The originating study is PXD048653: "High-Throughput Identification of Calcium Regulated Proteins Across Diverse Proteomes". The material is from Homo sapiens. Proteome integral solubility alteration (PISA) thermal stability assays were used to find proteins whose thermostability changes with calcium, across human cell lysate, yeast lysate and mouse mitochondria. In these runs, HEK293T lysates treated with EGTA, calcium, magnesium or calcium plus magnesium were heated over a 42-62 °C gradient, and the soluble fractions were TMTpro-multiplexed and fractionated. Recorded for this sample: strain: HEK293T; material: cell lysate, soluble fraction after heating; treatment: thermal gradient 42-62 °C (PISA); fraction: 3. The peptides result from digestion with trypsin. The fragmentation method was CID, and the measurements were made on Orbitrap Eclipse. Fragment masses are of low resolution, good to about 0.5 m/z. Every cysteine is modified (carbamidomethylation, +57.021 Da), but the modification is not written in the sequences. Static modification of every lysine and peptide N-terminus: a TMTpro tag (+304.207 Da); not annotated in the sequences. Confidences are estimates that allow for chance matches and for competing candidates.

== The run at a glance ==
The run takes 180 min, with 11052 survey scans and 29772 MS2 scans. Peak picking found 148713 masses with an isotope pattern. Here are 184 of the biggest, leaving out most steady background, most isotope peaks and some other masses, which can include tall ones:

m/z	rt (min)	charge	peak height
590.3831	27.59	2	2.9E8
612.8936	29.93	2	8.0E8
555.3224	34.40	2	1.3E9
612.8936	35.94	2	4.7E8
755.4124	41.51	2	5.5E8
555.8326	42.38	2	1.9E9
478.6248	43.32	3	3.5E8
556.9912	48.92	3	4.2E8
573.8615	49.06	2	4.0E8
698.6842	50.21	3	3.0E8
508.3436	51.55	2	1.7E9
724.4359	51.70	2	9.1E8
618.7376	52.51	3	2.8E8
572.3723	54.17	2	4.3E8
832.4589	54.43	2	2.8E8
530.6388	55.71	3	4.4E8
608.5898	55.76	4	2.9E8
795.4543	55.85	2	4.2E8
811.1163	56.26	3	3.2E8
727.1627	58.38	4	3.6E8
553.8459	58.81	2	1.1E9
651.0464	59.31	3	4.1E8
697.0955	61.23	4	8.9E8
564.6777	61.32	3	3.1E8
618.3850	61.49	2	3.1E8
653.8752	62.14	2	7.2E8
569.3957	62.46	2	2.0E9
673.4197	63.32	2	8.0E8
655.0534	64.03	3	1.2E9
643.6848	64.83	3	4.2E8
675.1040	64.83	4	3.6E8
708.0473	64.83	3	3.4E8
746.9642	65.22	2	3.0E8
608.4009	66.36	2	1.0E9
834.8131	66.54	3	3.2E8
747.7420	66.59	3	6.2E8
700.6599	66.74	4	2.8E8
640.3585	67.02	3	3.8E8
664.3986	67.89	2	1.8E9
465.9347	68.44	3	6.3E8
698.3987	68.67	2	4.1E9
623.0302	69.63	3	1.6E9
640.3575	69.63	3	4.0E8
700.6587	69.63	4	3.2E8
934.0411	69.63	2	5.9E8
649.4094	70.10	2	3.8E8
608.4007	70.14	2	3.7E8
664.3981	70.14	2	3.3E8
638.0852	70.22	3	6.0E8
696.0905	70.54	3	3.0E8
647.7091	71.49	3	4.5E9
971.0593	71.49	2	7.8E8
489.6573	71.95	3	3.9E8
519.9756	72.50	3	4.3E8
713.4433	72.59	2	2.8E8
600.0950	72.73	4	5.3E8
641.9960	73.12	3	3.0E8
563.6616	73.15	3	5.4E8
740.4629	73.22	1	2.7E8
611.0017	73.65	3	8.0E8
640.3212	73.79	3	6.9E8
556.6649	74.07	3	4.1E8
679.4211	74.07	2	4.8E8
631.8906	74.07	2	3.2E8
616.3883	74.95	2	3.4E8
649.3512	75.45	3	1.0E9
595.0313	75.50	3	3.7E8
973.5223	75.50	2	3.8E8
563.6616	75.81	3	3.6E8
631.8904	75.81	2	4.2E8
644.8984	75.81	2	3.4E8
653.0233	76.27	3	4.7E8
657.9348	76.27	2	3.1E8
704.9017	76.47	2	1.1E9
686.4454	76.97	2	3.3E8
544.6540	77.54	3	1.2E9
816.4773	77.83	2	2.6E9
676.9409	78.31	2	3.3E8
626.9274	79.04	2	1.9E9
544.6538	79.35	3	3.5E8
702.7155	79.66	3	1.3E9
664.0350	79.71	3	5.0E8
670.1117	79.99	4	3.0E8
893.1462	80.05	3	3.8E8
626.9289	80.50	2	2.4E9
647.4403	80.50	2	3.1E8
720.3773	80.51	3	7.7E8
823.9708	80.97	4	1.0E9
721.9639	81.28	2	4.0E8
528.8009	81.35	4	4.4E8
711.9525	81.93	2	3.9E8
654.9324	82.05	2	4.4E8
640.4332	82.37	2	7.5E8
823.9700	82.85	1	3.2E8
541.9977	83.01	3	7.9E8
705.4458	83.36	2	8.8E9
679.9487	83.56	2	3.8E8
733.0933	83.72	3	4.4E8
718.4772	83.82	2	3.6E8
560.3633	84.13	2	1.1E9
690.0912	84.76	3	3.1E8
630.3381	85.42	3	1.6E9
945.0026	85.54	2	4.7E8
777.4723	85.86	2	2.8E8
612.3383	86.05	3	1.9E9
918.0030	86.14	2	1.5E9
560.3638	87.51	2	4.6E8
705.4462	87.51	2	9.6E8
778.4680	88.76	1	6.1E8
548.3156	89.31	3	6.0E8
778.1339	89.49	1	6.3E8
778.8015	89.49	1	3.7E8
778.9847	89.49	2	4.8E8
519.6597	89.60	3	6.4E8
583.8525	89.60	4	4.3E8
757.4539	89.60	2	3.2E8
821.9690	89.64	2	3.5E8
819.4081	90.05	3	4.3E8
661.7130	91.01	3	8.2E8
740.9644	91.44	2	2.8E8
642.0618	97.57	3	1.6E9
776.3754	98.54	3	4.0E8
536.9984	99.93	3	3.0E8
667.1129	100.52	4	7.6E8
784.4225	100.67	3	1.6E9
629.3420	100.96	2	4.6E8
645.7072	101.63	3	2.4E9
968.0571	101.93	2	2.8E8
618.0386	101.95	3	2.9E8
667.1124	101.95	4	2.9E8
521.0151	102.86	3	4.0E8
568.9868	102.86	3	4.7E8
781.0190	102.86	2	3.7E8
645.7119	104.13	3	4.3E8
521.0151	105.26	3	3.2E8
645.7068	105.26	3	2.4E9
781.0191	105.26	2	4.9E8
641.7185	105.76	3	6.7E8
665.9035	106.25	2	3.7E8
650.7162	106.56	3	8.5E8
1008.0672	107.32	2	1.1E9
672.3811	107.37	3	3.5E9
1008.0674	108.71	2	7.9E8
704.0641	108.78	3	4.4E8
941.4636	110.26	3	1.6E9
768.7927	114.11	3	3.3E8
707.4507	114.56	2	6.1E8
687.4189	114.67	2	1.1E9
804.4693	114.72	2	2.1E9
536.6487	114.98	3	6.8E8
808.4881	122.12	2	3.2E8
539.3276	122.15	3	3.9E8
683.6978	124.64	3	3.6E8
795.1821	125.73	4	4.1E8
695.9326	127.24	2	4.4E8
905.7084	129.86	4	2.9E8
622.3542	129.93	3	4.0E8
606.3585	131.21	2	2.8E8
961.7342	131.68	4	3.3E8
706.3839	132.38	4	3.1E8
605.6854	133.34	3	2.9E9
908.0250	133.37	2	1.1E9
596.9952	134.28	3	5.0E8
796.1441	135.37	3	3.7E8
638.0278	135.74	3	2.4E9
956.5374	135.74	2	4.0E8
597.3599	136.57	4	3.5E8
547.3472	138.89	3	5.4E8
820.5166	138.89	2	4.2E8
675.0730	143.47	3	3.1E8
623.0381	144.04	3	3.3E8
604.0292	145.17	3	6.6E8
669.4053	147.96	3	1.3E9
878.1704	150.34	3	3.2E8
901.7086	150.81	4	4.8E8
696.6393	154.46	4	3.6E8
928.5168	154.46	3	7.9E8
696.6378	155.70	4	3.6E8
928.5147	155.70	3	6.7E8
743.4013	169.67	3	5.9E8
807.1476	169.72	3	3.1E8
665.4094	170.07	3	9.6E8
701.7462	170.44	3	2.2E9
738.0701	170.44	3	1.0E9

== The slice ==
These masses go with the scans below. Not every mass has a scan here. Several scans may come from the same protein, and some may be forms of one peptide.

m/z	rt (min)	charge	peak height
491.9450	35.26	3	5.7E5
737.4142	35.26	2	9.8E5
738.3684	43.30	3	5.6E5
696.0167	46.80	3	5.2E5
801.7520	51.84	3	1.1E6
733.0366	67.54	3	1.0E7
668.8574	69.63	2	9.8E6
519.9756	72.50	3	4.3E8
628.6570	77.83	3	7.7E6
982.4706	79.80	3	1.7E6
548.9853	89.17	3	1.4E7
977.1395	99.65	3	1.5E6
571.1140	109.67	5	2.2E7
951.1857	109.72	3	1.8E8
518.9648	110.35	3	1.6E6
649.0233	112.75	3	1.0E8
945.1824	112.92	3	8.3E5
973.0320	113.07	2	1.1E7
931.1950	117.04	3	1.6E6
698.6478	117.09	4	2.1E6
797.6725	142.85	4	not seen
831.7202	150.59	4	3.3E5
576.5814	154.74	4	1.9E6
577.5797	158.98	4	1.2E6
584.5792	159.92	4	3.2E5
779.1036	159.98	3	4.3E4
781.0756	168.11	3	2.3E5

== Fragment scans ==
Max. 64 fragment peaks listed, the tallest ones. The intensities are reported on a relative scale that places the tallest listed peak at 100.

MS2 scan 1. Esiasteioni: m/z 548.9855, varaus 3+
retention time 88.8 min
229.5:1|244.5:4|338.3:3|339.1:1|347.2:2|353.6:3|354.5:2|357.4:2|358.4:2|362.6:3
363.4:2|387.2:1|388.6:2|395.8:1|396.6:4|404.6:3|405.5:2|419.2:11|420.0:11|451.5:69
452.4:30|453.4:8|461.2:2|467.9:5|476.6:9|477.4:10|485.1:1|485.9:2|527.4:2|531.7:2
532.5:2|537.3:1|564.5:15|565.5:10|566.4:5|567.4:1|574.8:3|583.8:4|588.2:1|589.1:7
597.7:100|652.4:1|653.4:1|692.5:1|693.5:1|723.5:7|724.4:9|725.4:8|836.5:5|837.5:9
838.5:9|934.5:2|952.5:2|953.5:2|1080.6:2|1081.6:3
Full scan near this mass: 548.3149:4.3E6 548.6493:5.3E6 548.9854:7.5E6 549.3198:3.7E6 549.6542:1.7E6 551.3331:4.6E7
Potential peptides:
#1 FLASDLDQK, probability 0.55
Source protein: Small subunit processome component 20 homolog (UTP20, O75691), if the peptide is right
What each peak is:
ion	m/z
b4^2	362.6
y4^2	404.6
b5^2	420.0
y1	451.5
b6^2	476.6
y8^2	597.7
b4	723.5
b5	838.5

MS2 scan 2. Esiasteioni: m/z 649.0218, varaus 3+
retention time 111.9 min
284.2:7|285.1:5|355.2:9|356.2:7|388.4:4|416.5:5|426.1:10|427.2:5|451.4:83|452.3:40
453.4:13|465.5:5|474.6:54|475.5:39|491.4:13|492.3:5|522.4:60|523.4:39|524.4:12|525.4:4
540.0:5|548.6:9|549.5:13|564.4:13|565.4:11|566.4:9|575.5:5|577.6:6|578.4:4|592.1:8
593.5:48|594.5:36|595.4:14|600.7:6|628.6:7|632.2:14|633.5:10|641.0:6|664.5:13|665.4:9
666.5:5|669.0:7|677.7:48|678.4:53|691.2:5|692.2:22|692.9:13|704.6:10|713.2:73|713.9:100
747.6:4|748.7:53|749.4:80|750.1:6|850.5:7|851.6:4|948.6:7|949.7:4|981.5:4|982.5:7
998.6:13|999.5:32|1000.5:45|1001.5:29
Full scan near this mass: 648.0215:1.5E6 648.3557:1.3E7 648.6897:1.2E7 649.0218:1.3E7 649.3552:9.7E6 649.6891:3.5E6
Potential peptides:
#1 WTSTSMPWAAAK, probability 0.99
Source protein: Isoaspartyl peptidase/L-asparaginase (ASRGL1, Q7L266)
What each peak is:
ion	m/z
y5^2	426.1
y1	451.4
y6^2	474.6
b1	491.4
b1 13C	492.3
y2	522.4
b7^2	548.6
a2	564.4
y3-18	575.5
y3	593.5
y4	664.5
y10^2	677.7
y5	850.5
y5 13C	851.6
b6	998.6

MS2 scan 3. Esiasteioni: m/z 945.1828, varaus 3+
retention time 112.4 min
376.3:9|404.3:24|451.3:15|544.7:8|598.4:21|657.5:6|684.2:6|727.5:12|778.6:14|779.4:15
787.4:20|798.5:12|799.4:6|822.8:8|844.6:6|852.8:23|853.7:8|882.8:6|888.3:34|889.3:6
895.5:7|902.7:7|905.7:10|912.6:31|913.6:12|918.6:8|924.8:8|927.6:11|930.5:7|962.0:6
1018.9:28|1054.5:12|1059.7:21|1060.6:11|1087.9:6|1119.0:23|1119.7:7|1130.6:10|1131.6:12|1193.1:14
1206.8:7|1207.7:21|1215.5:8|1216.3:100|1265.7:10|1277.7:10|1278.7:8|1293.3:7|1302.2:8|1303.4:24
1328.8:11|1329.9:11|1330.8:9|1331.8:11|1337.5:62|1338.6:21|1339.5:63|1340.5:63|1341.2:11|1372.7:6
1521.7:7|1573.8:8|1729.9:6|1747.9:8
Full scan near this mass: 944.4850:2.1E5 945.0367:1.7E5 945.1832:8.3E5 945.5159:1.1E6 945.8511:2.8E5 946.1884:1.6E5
Potential peptides:
#1 VPD[Dehydrated]GKPENEFAFNAEFK, probability 0.75
Source protein: Inorganic pyrophosphatase (PPA1, Q15181), if the peptide is right
What each peak is:
ion	m/z
a1	376.3
b1	404.3
y1	451.3
y2 or b3	598.4
b7^2	657.5
y3	727.5
y15^3	778.6
b9^2	779.4
y4	798.5
y4 13C	799.4
b10^2	852.8
b11^2	888.3
y5-17	895.5
y5	912.6
y5 13C	913.6
b13^2	1018.9
b14^2	1054.5
y6 or a5	1059.7
b5	1087.9
y14^2 or b15^2	1119.0
y7	1130.6
y16-18^2	1206.8
y16^2	1215.5
y8	1277.7
y8 13C	1278.7
y12-17	1729.9

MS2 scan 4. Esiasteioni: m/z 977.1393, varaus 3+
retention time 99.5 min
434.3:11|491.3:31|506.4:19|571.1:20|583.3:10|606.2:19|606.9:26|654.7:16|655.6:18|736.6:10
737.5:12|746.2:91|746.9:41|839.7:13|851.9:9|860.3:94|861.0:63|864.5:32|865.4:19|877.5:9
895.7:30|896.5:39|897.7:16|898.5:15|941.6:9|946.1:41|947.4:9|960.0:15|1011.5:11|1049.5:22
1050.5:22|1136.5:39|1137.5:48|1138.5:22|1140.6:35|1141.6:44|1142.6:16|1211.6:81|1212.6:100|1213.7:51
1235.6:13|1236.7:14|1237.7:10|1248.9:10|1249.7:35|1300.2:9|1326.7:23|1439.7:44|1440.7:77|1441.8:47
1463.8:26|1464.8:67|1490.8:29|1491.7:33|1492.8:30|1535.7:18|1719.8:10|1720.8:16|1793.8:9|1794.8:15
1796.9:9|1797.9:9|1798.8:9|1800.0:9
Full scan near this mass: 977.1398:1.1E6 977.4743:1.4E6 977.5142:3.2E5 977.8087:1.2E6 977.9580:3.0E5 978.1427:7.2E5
Potential peptides:
#1 VTTEEFEAPMPSAVSGDDSQLTASR, probability 0.99
Source protein: Biorientation of chromosomes in cell division protein 1-like 1 (BOD1L1, Q8NFC6)
What each peak is:
ion	m/z
y4	434.3
b6^2	506.4
y15^2	746.2
y17^2	860.3
b5	864.5
b5 13C	865.4
y8	877.5
y18^2	895.7
b14^2	897.7
y19^2	960.0
b6	1011.5
y10	1049.5
y11	1136.5
b7	1140.6
b8	1211.6
y12	1235.6
b21^2	1248.9
b10	1439.7
y15	1490.8
y15 13C	1491.7
b14	1793.8

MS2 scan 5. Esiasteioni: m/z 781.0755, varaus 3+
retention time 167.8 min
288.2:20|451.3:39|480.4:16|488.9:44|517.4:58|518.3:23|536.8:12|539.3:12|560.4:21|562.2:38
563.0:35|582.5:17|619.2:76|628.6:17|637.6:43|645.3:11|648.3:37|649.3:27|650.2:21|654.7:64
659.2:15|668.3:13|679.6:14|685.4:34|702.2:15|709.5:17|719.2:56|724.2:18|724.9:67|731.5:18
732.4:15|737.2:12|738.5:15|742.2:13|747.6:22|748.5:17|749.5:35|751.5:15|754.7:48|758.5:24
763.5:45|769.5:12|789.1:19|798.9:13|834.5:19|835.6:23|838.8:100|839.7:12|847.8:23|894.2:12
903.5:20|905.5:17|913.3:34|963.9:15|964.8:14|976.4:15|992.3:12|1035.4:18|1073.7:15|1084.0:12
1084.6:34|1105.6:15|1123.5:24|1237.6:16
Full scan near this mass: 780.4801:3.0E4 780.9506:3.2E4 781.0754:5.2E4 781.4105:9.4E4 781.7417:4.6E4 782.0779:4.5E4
Potential peptides:
#1 NDATAQAFLAEASVMTQLR, probability 0.90
Source protein: Tyrosine-protein kinase CSK (CSK, P41240)
What each peak is:
ion	m/z
y2	288.2
y4	517.4
y4 13C	518.3
b9^2	619.2
b10-18^2	645.3
y5	648.3
b10^2	654.7
y13^2 or b11^2	719.2
y6	747.6
b12^2	754.7
b13-18^2	789.1
y7	834.5
b14^2	847.8
y8 or b6	905.5
b15^2	913.3
b16^2	963.9
b7	976.4
b18^2	1084.0
y10 or b8-18	1105.6
b8	1123.5

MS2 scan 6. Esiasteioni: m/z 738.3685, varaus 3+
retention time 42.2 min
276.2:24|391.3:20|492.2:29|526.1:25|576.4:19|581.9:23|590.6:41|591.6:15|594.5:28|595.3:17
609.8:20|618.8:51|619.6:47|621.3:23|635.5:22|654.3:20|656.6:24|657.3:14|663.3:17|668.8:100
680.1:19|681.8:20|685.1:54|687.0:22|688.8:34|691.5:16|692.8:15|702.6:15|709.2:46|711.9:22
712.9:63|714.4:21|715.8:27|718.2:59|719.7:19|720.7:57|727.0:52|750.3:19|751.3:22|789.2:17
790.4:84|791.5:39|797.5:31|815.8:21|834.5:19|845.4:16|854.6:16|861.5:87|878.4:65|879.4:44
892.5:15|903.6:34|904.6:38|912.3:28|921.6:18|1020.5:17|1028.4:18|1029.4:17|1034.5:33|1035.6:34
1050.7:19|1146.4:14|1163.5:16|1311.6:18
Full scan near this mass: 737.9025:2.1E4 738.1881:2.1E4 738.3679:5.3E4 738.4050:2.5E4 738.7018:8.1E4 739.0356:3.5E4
Potential peptides:
#1 TSTPVIM[Oxidation]EGVQEETDTR, probability 0.99
Source protein: Biorientation of chromosomes in cell division protein 1-like 1 (BOD1L1, Q8NFC6)
What each peak is:
ion	m/z
y2	276.2
y3	391.3
y4	492.2
b3-18	576.4
b8^2	590.6
b3	594.5
b9^2	618.8
y5	621.3
b10^2	668.8
b4	691.5
y6	750.3
b5	790.4
b5 13C	791.5
y7	878.4
y7 13C	879.4
b6	903.6
y16^2	904.6
y9	1034.5
b7	1050.7
y10	1163.5

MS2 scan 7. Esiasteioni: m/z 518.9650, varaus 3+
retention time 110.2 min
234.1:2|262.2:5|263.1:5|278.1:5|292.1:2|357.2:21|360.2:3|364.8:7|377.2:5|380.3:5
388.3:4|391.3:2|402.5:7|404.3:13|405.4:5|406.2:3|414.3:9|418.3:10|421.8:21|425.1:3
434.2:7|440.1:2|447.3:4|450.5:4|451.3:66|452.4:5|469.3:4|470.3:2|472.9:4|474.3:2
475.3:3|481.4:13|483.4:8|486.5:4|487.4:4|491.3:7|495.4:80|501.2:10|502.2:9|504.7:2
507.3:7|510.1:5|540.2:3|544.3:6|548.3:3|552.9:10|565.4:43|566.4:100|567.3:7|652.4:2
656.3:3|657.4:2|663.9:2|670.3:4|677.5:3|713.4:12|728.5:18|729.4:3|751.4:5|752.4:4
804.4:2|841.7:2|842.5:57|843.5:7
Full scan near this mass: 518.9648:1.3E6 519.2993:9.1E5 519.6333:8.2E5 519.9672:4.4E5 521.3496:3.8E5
Potential peptides:
#1 LFYNFDK, probability 0.99
Source protein: DNA mismatch repair protein Msh6 (MSH6, P52701)
What each peak is:
ion	m/z
y3^2	357.2
y4^2	414.3
b1	418.3
b4^2	421.8
y1	451.3
y1 13C	452.4
b5^2	495.4
b6^2	552.9
b2	565.4
y2	566.4
y2 13C	567.3
y3	713.4
b3	728.5
b3 13C	729.4
b4	842.5
b4 13C	843.5

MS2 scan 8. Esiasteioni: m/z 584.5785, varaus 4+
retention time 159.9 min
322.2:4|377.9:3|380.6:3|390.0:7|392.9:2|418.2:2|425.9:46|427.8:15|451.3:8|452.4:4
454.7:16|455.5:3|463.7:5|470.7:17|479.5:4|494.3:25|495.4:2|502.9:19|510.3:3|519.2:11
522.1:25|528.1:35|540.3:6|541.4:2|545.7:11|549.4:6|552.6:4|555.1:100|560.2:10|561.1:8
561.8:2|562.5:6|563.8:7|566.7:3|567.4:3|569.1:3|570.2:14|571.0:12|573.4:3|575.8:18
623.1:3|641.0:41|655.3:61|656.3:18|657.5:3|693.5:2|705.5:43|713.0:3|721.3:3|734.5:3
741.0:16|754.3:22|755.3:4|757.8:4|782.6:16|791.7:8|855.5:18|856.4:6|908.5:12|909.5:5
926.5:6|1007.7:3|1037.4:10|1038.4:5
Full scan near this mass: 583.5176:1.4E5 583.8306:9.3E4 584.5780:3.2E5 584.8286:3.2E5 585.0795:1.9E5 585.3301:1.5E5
Potential peptides:
#1 LKPGYLEATVDW[Dioxidation]FR, probability 0.90
Source protein: Inorganic pyrophosphatase (PPA1, Q15181)
What each peak is:
ion	m/z
y2	322.2
b1	418.2
b2^2	425.9
y7-18^2	454.7
y7^2	463.7
b4^2	502.9
y8-18^2	519.2
y8^2	528.1
y3	540.3
y3 13C	541.4
b6^2	641.0
y4	655.3
y4 13C	656.3
b7^2	705.5
b8^2	741.0
y5	754.3
y5 13C	755.3
b9-18^2	782.6
b9^2	791.7
y6	855.5
y6 13C	856.4
y7-18	908.5
y7-18 13C	909.5
y7	926.5
b12^2	1007.7
y8-18	1037.4
y8-18 13C	1038.4

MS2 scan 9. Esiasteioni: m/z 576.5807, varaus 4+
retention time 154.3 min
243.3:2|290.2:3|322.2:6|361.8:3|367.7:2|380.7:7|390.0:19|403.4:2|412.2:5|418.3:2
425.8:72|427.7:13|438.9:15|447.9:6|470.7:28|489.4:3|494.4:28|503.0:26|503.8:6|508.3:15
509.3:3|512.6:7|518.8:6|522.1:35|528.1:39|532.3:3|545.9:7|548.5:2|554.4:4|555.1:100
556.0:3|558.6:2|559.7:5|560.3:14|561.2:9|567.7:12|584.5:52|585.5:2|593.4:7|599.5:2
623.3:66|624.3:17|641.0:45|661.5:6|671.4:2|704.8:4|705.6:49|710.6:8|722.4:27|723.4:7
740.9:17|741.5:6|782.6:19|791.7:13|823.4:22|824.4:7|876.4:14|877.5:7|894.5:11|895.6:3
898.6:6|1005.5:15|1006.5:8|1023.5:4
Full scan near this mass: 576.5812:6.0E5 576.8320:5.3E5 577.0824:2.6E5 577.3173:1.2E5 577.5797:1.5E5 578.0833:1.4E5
Relative to scan 8, this peptide measures about 31.99 Da lighter. Shared peaks include that scan's b1, b2^2, b4^2, b6^2, b7^2, b8^2, b9^2 and y2. Moved by the same mass: scan 8's y3 to 508.3, y4 to 623.3, y5 to 722.4, y6 to 823.4, y7 to 894.5.
Potential peptides:
#1 LKPGYLEATVDWFR, probability 0.99
Source protein: Inorganic pyrophosphatase (PPA1, Q15181)
What each peak is:
ion	m/z
y2	322.2
b1	418.3
b2^2	425.8
y7-18^2	438.9
y7^2	447.9
b4^2	503.0
y3	508.3
y3 13C	509.3
y8^2	512.6
b5^2	584.5
y4	623.3
y4 13C	624.3
b6^2	641.0
b7^2	705.6
y5	722.4
y5 13C	723.4
b8^2	740.9
b9-18^2	782.6
b9^2	791.7
y6	823.4
y6 13C	824.4
y7-18	876.4
y7-18 13C	877.5
y7	894.5
y7 13C	895.6
b11^2	898.6
y8-18	1005.5
y8	1023.5

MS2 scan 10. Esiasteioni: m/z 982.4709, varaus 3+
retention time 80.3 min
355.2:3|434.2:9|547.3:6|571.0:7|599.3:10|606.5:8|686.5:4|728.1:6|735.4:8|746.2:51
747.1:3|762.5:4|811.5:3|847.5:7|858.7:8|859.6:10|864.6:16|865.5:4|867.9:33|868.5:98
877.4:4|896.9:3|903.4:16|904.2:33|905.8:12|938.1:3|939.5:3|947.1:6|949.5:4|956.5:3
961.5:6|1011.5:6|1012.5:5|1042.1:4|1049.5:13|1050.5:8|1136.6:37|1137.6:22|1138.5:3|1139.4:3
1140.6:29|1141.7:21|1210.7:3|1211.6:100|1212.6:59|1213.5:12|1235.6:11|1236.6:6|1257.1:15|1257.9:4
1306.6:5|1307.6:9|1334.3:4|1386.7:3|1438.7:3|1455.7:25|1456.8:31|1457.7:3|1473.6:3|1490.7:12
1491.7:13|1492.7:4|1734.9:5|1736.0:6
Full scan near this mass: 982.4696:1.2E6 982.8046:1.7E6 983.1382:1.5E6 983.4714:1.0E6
Compared with scan 4, the neutral mass is about 15.99 Da heavier. Recurring here: scan 4's b8, y4, y8, y10, y11, y12, y15 and y15^2. Shifted by that mass, divided by the ion's charge: that scan's b10 to 1455.7, b14^2 to 905.8, y17^2 to 867.9, y18^2 to 903.4.
Potential peptides:
#1 VTTEEFEAPM[Oxidation]PSAVSGDDSQLTASR, probability 0.99
Source protein: Biorientation of chromosomes in cell division protein 1-like 1 (BOD1L1, Q8NFC6)
What each peak is:
ion	m/z
y4	434.2
y5	547.3
b4	735.4
y15^2	746.2
y7	762.5
b12-18^2	811.5
b5	864.6
b5 13C	865.5
y17^2	867.9
y8	877.4
y18^2	903.4
b14^2	905.8
b6	1011.5
y10	1049.5
y10 13C	1050.5
y11	1136.6
y11 13C	1137.6
b7	1140.6
b7 13C	1141.7
b8	1211.6
b8 13C	1212.6
y12	1235.6
y12 13C	1236.6
y13	1306.6
b22^2	1307.6
b10	1455.7
y15	1490.7
y15 13C	1491.7
y17	1734.9
y17 13C	1736.0

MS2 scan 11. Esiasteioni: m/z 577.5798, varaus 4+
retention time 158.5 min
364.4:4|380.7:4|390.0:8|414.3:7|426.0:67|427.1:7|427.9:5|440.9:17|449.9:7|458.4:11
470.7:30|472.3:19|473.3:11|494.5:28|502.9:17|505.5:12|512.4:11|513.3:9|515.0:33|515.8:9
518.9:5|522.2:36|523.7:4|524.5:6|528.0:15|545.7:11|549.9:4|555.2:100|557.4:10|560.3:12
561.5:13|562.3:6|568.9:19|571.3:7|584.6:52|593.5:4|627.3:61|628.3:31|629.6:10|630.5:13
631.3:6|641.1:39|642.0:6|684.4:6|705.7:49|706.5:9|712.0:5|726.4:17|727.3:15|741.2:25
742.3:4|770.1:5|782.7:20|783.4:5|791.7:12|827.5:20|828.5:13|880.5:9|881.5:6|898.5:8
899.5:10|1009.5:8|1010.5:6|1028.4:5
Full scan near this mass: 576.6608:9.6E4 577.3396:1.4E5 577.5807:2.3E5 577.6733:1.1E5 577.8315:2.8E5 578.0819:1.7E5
Against scan 9, this peptide measures about 4.00 Da heavier. Recurring here: that scan's b2^2, b4^2, b5^2, b6^2, b7^2, b8^2 and b9^2. Shifted by that mass, divided by the ion's charge: scan 9's y3 to 512.4, y4 to 627.3, y5 to 726.4, y6 to 827.5, y7^2 to 449.9.
Potential peptides:
#1 LKPGYLEATVDW[Trp->Kynurenin]FR, probability 0.85
Source protein: Inorganic pyrophosphatase (PPA1, Q15181)
What each peak is:
ion	m/z
y6^2	414.3
b2^2	426.0
y7^2	449.9
b4^2	502.9
y3	512.4
b5^2	584.6
y4	627.3
y4 13C	628.3
b6^2	641.1
b7^2	705.7
y5	726.4
b8^2	741.2
b9-18^2	782.7
b9^2	791.7
y6	827.5
y6 13C	828.5

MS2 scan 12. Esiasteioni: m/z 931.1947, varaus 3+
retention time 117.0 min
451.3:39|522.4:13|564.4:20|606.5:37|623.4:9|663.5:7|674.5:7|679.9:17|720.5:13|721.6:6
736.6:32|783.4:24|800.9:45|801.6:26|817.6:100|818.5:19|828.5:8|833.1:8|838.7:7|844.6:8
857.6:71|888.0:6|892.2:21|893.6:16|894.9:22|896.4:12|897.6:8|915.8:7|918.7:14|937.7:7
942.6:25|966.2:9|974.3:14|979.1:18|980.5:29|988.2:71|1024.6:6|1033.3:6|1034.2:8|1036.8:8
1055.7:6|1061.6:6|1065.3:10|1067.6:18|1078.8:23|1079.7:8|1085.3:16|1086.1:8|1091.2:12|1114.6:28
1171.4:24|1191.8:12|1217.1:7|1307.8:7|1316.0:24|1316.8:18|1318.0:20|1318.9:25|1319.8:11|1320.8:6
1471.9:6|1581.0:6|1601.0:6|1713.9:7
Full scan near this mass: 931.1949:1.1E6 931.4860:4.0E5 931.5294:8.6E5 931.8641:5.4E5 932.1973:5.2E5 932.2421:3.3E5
Potential peptides:
#1 TEKEDFIELCTPGVIK, probability 0.99
Source protein: Glucocorticoid receptor (NR3C1, P04150)
What each peak is:
ion	m/z
y1	451.3
y2	564.4
b5^2	606.5
y3	663.5
b6^2	679.9
y4	720.5
y4 13C	721.6
b7^2	736.6
b8^2	800.9
y5	817.6
y5 13C	818.5
b9^2	857.6
y6	918.7
b10^2	937.7
b11-18^2	979.1
b11^2	988.2
b12^2	1036.8
y7-17	1061.6
b13^2	1065.3
y7 or b4-18	1078.8
b14^2	1114.6
b15^2	1171.4
y8	1191.8
b7	1471.9
y11	1581.0
b8	1601.0
b9	1713.9

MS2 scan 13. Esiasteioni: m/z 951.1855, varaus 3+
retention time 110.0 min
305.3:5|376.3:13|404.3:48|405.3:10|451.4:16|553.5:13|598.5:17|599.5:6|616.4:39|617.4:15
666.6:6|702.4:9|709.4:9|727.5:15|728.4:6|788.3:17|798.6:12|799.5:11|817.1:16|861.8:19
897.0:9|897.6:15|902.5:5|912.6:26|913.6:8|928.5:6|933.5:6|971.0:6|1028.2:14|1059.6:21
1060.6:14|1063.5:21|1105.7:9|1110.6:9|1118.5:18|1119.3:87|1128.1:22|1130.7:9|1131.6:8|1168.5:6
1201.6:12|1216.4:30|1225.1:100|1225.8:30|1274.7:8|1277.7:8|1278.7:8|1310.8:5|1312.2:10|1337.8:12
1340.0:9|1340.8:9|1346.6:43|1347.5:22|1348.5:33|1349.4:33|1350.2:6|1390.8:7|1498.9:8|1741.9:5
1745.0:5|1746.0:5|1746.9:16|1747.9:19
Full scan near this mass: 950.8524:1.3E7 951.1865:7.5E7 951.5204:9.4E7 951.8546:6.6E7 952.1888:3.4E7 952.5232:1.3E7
Potential peptides:
#1 VPDGKPENEFAFNAEFK, probability 0.99
Source protein: Inorganic pyrophosphatase (PPA1, Q15181)
What each peak is:
ion	m/z
a1	376.3
b1	404.3
b1 13C	405.3
y1	451.4
b5^2	553.5
y2	598.5
y2 13C	599.5
b3	616.4
b3 13C	617.4
b7^2	666.6
y3-18	709.4
y3	727.5
y3 13C	728.4
b9^2	788.3
y4	798.6
y16^3 or y11-17^2	817.1
b10^2	861.8
b11^2	897.0
y5	912.6
y5 13C	913.6
b12^2	971.0
y6	1059.6
y6 13C	1060.6
b14^2	1063.5
b5	1105.7
y14^2 or b15-18^2	1118.5
y7	1130.7
y7 13C	1131.6
b16^2	1201.6
y16^2	1225.1
y8	1277.7
y8 13C	1278.7
y12	1746.9
y12 13C	1747.9

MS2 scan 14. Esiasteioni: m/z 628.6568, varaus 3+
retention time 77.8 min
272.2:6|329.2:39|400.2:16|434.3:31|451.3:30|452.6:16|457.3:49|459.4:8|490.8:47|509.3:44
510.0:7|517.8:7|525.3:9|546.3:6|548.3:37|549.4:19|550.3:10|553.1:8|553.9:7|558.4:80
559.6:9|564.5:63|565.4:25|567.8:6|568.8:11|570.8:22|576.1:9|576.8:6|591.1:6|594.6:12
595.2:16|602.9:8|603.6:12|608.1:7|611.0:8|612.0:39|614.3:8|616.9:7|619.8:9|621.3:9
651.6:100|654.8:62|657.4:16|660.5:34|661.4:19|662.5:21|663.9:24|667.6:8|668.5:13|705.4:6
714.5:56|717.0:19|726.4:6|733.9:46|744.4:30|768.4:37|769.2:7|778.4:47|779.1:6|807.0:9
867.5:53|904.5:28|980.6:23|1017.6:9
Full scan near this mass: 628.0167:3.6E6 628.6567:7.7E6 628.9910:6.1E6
Potential peptides:
#1 SDNFVICSVTGAGPR, probability 0.99
Source protein: Biorientation of chromosomes in cell division protein 1-like 1 (BOD1L1, Q8NFC6)
What each peak is:
ion	m/z
y2	272.2
y3 or y7^2	329.2
y4	400.2
y5	457.3
y10^2	509.3
y6	558.4
y6 13C	559.6
b7^2	570.8
b8^2	614.3
b3	621.3
y7	657.4
b9^2	663.9
b10-18^2	705.4
b10^2	714.5
y8-18	726.4
b11-18^2	733.9
y8	744.4
b4	768.4
b4 13C	769.2
b12^2	778.4
b13^2	807.0
b5	867.5
y9	904.5
b6	980.6
y10	1017.6

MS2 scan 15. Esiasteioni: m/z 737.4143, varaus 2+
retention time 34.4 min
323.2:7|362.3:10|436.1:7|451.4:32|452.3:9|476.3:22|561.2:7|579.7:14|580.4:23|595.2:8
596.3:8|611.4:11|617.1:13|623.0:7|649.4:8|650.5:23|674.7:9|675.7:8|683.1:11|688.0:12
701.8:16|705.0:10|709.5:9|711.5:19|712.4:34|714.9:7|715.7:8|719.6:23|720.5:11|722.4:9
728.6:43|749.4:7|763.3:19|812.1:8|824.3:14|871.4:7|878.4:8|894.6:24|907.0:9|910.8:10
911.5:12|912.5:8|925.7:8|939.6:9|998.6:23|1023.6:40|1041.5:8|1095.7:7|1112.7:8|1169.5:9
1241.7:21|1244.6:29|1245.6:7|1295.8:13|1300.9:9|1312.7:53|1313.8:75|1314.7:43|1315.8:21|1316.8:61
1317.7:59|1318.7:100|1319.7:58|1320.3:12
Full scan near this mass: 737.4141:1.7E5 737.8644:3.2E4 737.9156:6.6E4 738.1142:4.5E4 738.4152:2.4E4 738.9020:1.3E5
Potential peptides:
#1 GNSSLMEK, probability 0.99
Source protein: Biorientation of chromosomes in cell division protein 1-like 1 (BOD1L1, Q8NFC6)
What each peak is:
ion	m/z
b1	362.3
y1	451.4
y1 13C	452.3
b2	476.3
y2	580.4
y3	711.5
parent-18^2	728.6
b6 or y5-17	894.6
y5	911.5
y5 13C	912.5
y6	998.6
b7	1023.6
y7-17	1095.7
y7	1112.7

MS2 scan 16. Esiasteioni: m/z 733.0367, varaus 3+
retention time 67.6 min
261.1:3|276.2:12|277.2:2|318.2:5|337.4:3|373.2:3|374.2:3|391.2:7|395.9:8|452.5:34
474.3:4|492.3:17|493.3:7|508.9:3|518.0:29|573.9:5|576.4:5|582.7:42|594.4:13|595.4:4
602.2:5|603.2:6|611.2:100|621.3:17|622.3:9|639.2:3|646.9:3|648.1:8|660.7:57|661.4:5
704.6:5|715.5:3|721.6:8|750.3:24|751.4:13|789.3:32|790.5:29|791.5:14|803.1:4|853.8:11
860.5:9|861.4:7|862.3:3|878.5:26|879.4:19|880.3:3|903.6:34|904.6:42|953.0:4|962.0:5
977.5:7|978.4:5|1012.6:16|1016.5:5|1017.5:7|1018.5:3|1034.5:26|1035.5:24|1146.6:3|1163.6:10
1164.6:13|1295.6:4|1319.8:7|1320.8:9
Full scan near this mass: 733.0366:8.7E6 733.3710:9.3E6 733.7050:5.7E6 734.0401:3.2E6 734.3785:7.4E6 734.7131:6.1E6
Compared with scan 6, this peptide measures about 16.00 Da lighter. The peaks in common include scan 6's b6, y2, y3, y4, y5, y6, y7 and y9. Shifted by that mass, divided by the ion's charge: that scan's b9^2 to 611.2, b10^2 to 660.7.
Potential peptides:
#1 TSTPVIMEGVQEETDTR, probability 0.99
Source protein: Biorientation of chromosomes in cell division protein 1-like 1 (BOD1L1, Q8NFC6)
What each peak is:
ion	m/z
y2	276.2
y3-18	373.2
y3	391.2
b5^2	395.9
b6^2	452.5
y4-18	474.3
y4	492.3
y9^2 or b7^2	518.0
b3-18	576.4
b8^2 or y10^2	582.7
b3	594.4
b3 13C	595.4
b9^2	611.2
y5	621.3
y5 13C	622.3
b10^2	660.7
y12^2	704.6
b11-18^2	715.5
y6	750.3
y6 13C	751.4
b12^2	789.3
b13^2	853.8
y7-18	860.5
y7	878.5
y7 13C	879.4
b6	903.6
y8	977.5
y8 13C	978.4
y9	1034.5
b8 or y10	1163.6
b10	1319.8

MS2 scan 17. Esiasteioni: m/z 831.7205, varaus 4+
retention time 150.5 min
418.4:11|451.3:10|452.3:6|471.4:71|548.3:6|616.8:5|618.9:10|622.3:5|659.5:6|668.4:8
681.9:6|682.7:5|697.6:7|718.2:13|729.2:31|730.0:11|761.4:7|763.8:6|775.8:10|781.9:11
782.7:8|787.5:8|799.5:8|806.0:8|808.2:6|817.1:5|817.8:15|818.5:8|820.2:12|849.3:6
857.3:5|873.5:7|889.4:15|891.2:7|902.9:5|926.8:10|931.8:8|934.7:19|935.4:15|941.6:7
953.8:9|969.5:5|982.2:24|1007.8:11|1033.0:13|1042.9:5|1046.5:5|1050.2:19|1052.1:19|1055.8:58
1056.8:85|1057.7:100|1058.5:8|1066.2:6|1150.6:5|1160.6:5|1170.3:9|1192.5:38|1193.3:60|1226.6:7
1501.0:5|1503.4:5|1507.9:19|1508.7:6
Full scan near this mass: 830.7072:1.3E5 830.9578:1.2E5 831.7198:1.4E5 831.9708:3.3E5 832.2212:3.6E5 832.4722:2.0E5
Potential peptides:
#1 LLQTIGKGEFGDVMLGDYRGNK, probability 0.99
Source protein: Tyrosine-protein kinase CSK (CSK, P41240)
What each peak is:
ion	m/z
b1	418.4
y1	451.3
y5^2	471.4
y3	622.3
b3	659.5
y10^2	729.2
y12-18^2	806.0
y17^3	817.8
b5	873.5
y19^3	889.4
y20^3	931.8
b12^2	934.7
y5	941.6
y6	1056.8
b17^2	1192.5

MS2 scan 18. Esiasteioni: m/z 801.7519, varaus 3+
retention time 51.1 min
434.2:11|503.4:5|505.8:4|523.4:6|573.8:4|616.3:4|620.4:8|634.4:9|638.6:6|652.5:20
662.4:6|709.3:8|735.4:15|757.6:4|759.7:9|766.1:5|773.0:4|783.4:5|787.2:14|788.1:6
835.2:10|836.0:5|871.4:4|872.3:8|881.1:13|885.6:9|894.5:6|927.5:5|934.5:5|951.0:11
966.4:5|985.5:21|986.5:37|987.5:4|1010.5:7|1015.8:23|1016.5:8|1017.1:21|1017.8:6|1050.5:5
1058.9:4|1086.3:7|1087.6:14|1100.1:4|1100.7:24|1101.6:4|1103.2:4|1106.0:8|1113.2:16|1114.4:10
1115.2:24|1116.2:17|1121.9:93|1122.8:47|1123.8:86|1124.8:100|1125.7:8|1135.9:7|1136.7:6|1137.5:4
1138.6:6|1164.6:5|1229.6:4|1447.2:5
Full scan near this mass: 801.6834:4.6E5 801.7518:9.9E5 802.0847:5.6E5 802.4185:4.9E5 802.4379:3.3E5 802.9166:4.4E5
Potential peptides:
#1 ESLTPGREENPSSVLAQER, probability 0.99
Source protein: Glucocorticoid receptor (NR3C1, P04150)
What each peak is:
ion	m/z
b1	434.2
b7^2	523.4
b3	634.4
b9^2	652.5
b10^2	709.3
b4	735.4
y15^2	835.2
y16^2 or b14-18^2	885.6
b14^2	894.5
b15^2	951.0
y18^2	985.5
y9 or b16^2	986.5
b17^2	1050.5
y10	1100.7
y10 13C	1101.6
b18-18^2	1106.0
b18^2	1115.2
y11	1229.6

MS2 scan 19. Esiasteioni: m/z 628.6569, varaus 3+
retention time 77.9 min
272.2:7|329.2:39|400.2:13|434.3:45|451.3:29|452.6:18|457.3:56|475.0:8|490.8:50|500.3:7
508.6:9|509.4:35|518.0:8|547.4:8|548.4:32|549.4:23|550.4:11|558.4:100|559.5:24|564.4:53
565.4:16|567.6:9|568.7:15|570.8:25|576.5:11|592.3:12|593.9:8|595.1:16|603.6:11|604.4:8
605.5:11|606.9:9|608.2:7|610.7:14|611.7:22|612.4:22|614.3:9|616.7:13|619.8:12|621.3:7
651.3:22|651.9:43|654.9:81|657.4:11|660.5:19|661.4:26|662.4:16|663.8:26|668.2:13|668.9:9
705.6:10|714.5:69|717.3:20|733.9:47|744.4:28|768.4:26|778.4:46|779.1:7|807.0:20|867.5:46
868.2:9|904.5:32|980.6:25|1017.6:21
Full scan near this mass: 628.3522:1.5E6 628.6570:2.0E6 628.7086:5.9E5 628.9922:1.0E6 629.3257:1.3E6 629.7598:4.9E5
Same precursor as scan 14 and at about the same time. The peaks in common include that scan's y4, y5, y6, y7, y8, y9, y10 and y10^2.
Potential peptides:
#1 SDNFVICSVTGAGPR, probability 0.99
Source protein: Biorientation of chromosomes in cell division protein 1-like 1 (BOD1L1, Q8NFC6)
What each peak is:
ion	m/z
y2	272.2
y3	329.2
y4	400.2
y5	457.3
y10-18^2	500.3
y10^2	509.4
y6	558.4
y6 13C	559.5
b7^2	570.8
b8-18^2	605.5
b8^2	614.3
b3	621.3
b9-18^2	654.9
y7	657.4
b9^2	663.8
b10^2	714.5
b11-18^2	733.9
y8	744.4
b4	768.4
b12^2	778.4
b13^2	807.0
b5	867.5
y9	904.5
b6	980.6
y10	1017.6

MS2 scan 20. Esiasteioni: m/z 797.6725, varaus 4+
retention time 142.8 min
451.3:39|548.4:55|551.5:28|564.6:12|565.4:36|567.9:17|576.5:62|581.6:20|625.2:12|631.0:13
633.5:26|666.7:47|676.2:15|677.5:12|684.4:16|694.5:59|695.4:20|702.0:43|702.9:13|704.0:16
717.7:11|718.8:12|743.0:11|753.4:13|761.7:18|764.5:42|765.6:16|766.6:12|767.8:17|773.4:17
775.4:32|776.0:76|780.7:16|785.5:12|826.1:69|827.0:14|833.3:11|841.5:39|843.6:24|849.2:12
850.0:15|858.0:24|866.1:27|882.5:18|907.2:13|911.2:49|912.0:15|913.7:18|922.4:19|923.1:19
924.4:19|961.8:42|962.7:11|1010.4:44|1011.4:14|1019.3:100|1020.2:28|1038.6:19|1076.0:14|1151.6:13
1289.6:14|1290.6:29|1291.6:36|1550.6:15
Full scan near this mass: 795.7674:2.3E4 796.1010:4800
Potential peptides:
#1 ALSGMCNIDTGLTFAAVHCLSGKR, probability 0.99
Source protein: Ribonucleases P/MRP protein subunit POP1 (POP1, Q99575)
What each peak is:
ion	m/z
a3	548.4
b3	576.5
y7^2	581.6
y8^2	631.0
b4	633.5
y9^2	666.7
y10^2	702.0
y17^3	717.7
b5	764.5
b5 13C	765.6
y12^2	826.1
y13^2	882.5
y14^2	911.2
b6	924.4
y15^2	961.8
y16^2	1019.3
b7	1038.6
y17^2	1076.0
b8	1151.6
b22^2	1291.6

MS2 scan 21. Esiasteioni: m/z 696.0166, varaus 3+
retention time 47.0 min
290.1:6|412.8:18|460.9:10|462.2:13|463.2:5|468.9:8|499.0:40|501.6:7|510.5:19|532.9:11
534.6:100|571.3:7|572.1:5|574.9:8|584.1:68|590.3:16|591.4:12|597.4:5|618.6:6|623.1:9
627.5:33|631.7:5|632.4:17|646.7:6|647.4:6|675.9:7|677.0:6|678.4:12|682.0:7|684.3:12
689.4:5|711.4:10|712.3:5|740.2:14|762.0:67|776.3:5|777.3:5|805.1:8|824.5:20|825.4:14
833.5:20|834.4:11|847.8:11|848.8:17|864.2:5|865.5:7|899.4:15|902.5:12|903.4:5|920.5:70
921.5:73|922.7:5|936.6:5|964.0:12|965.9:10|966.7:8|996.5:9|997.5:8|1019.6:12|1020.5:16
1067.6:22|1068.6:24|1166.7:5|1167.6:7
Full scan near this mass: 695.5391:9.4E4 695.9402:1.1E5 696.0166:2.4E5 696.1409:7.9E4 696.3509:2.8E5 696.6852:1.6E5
Potential peptides: unidentified

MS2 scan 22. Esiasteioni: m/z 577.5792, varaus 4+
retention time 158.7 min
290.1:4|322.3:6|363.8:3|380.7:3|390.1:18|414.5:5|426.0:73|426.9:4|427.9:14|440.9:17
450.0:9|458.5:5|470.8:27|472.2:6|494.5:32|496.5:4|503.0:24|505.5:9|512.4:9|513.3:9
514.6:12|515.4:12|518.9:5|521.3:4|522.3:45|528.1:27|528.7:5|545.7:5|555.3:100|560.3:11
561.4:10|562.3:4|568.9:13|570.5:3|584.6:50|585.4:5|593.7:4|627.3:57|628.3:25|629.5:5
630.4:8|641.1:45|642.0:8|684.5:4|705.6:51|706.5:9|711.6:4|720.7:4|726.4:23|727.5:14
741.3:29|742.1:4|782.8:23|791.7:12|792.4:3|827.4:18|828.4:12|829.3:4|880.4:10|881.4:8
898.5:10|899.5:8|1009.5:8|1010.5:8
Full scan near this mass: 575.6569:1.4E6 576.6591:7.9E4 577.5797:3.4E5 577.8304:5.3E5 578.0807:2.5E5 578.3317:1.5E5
The same precursor as scan 11 and at about the same time. Shared peaks include scan 11's b7^2, b8^2, b9^2, y3, y4, y5, y6 and y7^2.
Potential peptides:
#1 LKPGYLEATVDW[Trp->Kynurenin]FR, probability 0.90
Source protein: Inorganic pyrophosphatase (PPA1, Q15181)
What each peak is:
ion	m/z
y2	322.3
y5^2	363.8
b2^2	426.0
y7-18^2	440.9
y7^2	450.0
b4^2	503.0
y3	512.4
y8^2	514.6
b5^2	584.6
y4	627.3
y4 13C	628.3
b6^2	641.1
b7^2	705.6
y5	726.4
y5 13C	727.5
b8^2	741.3
b9^2	791.7
y6	827.4
y6 13C	828.4
y7	898.5
y8-17	1010.5

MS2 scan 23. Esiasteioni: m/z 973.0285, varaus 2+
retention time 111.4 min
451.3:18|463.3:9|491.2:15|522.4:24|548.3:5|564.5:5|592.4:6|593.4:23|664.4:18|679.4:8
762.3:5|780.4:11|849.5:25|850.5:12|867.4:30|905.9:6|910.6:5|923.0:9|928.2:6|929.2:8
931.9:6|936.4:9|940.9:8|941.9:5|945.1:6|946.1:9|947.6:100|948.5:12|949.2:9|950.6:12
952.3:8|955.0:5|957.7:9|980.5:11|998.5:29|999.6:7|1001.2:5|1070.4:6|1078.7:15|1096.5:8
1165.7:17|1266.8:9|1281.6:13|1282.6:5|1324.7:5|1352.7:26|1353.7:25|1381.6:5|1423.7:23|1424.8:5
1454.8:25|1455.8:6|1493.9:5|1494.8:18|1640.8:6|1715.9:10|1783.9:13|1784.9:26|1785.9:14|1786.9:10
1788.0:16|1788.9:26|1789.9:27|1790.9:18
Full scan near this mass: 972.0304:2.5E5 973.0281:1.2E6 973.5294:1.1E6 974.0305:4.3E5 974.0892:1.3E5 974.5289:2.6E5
Same neutral mass as scan 2, at another charge and at about the same time. Recurring here: that scan's b1, b6, y1, y2, y3, y4 and y5.
Potential peptides:
#1 WTSTSMPWAAAK, probability 0.99
Source protein: Isoaspartyl peptidase/L-asparaginase (ASRGL1, Q7L266)
What each peak is:
ion	m/z
y1	451.3
a1	463.3
b1	491.2
y2	522.4
a2	564.5
b2	592.4
y3	593.4
y4	664.4
b3	679.4
b4-18	762.3
b4	780.4
b5-18	849.5
y5	850.5
b5	867.4
y6	947.6
y6 13C	948.5
b6-18	980.5
b6	998.5
b6 13C	999.6
y7	1078.7
y8	1165.7
y9	1266.8
b8	1281.6
b8 13C	1282.6
a9	1324.7
b9	1352.7
y10	1353.7
b10	1423.7
b10 13C	1424.8
y11	1454.8
y11 13C	1455.8
b11	1494.8

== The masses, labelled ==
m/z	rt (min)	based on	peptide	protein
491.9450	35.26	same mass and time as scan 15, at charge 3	GNSSLMEK	BOD1L1
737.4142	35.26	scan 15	GNSSLMEK	BOD1L1
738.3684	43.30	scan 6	TSTPVIM[Oxidation]EGVQEETDTR	BOD1L1
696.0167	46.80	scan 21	unknown	-
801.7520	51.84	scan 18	ESLTPGREENPSSVLAQER	NR3C1
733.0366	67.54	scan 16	TSTPVIMEGVQEETDTR	BOD1L1
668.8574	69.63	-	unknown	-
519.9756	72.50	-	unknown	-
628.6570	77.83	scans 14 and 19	SDNFVICSVTGAGPR	BOD1L1
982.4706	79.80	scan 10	VTTEEFEAPM[Oxidation]PSAVSGDDSQLTASR	BOD1L1
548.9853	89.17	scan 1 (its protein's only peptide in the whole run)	FLASDLDQK (uncertain)	UTP20, if the peptide is right (rests on one peptide)
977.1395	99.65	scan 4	VTTEEFEAPMPSAVSGDDSQLTASR	BOD1L1
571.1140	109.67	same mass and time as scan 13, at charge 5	VPDGKPENEFAFNAEFK	PPA1
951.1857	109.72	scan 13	VPDGKPENEFAFNAEFK	PPA1
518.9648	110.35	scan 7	LFYNFDK	MSH6
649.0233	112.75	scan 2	WTSTSMPWAAAK	ASRGL1
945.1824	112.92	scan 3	VPD[Dehydrated]GKPENEFAFNAEFK (uncertain)	PPA1, if the peptide is right
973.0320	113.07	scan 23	WTSTSMPWAAAK	ASRGL1
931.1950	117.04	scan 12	TEKEDFIELCTPGVIK	NR3C1
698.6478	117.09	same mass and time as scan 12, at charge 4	TEKEDFIELCTPGVIK	NR3C1
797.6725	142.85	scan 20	ALSGMCNIDTGLTFAAVHCLSGKR	POP1
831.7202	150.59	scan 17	LLQTIGKGEFGDVMLGDYRGNK	CSK
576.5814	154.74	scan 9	LKPGYLEATVDWFR	PPA1
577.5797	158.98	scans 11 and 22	LKPGYLEATVDW[Trp->Kynurenin]FR	PPA1
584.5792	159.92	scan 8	LKPGYLEATVDW[Dioxidation]FR	PPA1
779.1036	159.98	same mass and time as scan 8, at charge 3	LKPGYLEATVDW[Dioxidation]FR	PPA1
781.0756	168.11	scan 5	NDATAQAFLAEASVMTQLR	CSK

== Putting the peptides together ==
- Scans 4, 6, 10, 14, 15, 16 and 19: 4 peptides of Biorientation of chromosomes in cell division protein 1-like 1 (BOD1L1, Q8NFC6). These scans cover residues 658-674, 1057-1064, 1736-1750 and 2110-2134 of its 3051 residues.
- Scans 5 and 17: 2 peptides of Tyrosine-protein kinase CSK (CSK, P41240). These scans cover residues 197-218 and 226-244 of its 450 residues.
- Scans 8, 9, 11, 13 and 22: 2 peptides of Inorganic pyrophosphatase (PPA1, Q15181). These scans cover residues 178-191 and 195-211 of its 289 residues. Scan 3 may belong here too.
- Scans 12 and 18: 2 peptides of Glucocorticoid receptor (NR3C1, P04150). These scans cover residues 5-23 and 278-293 of its 777 residues.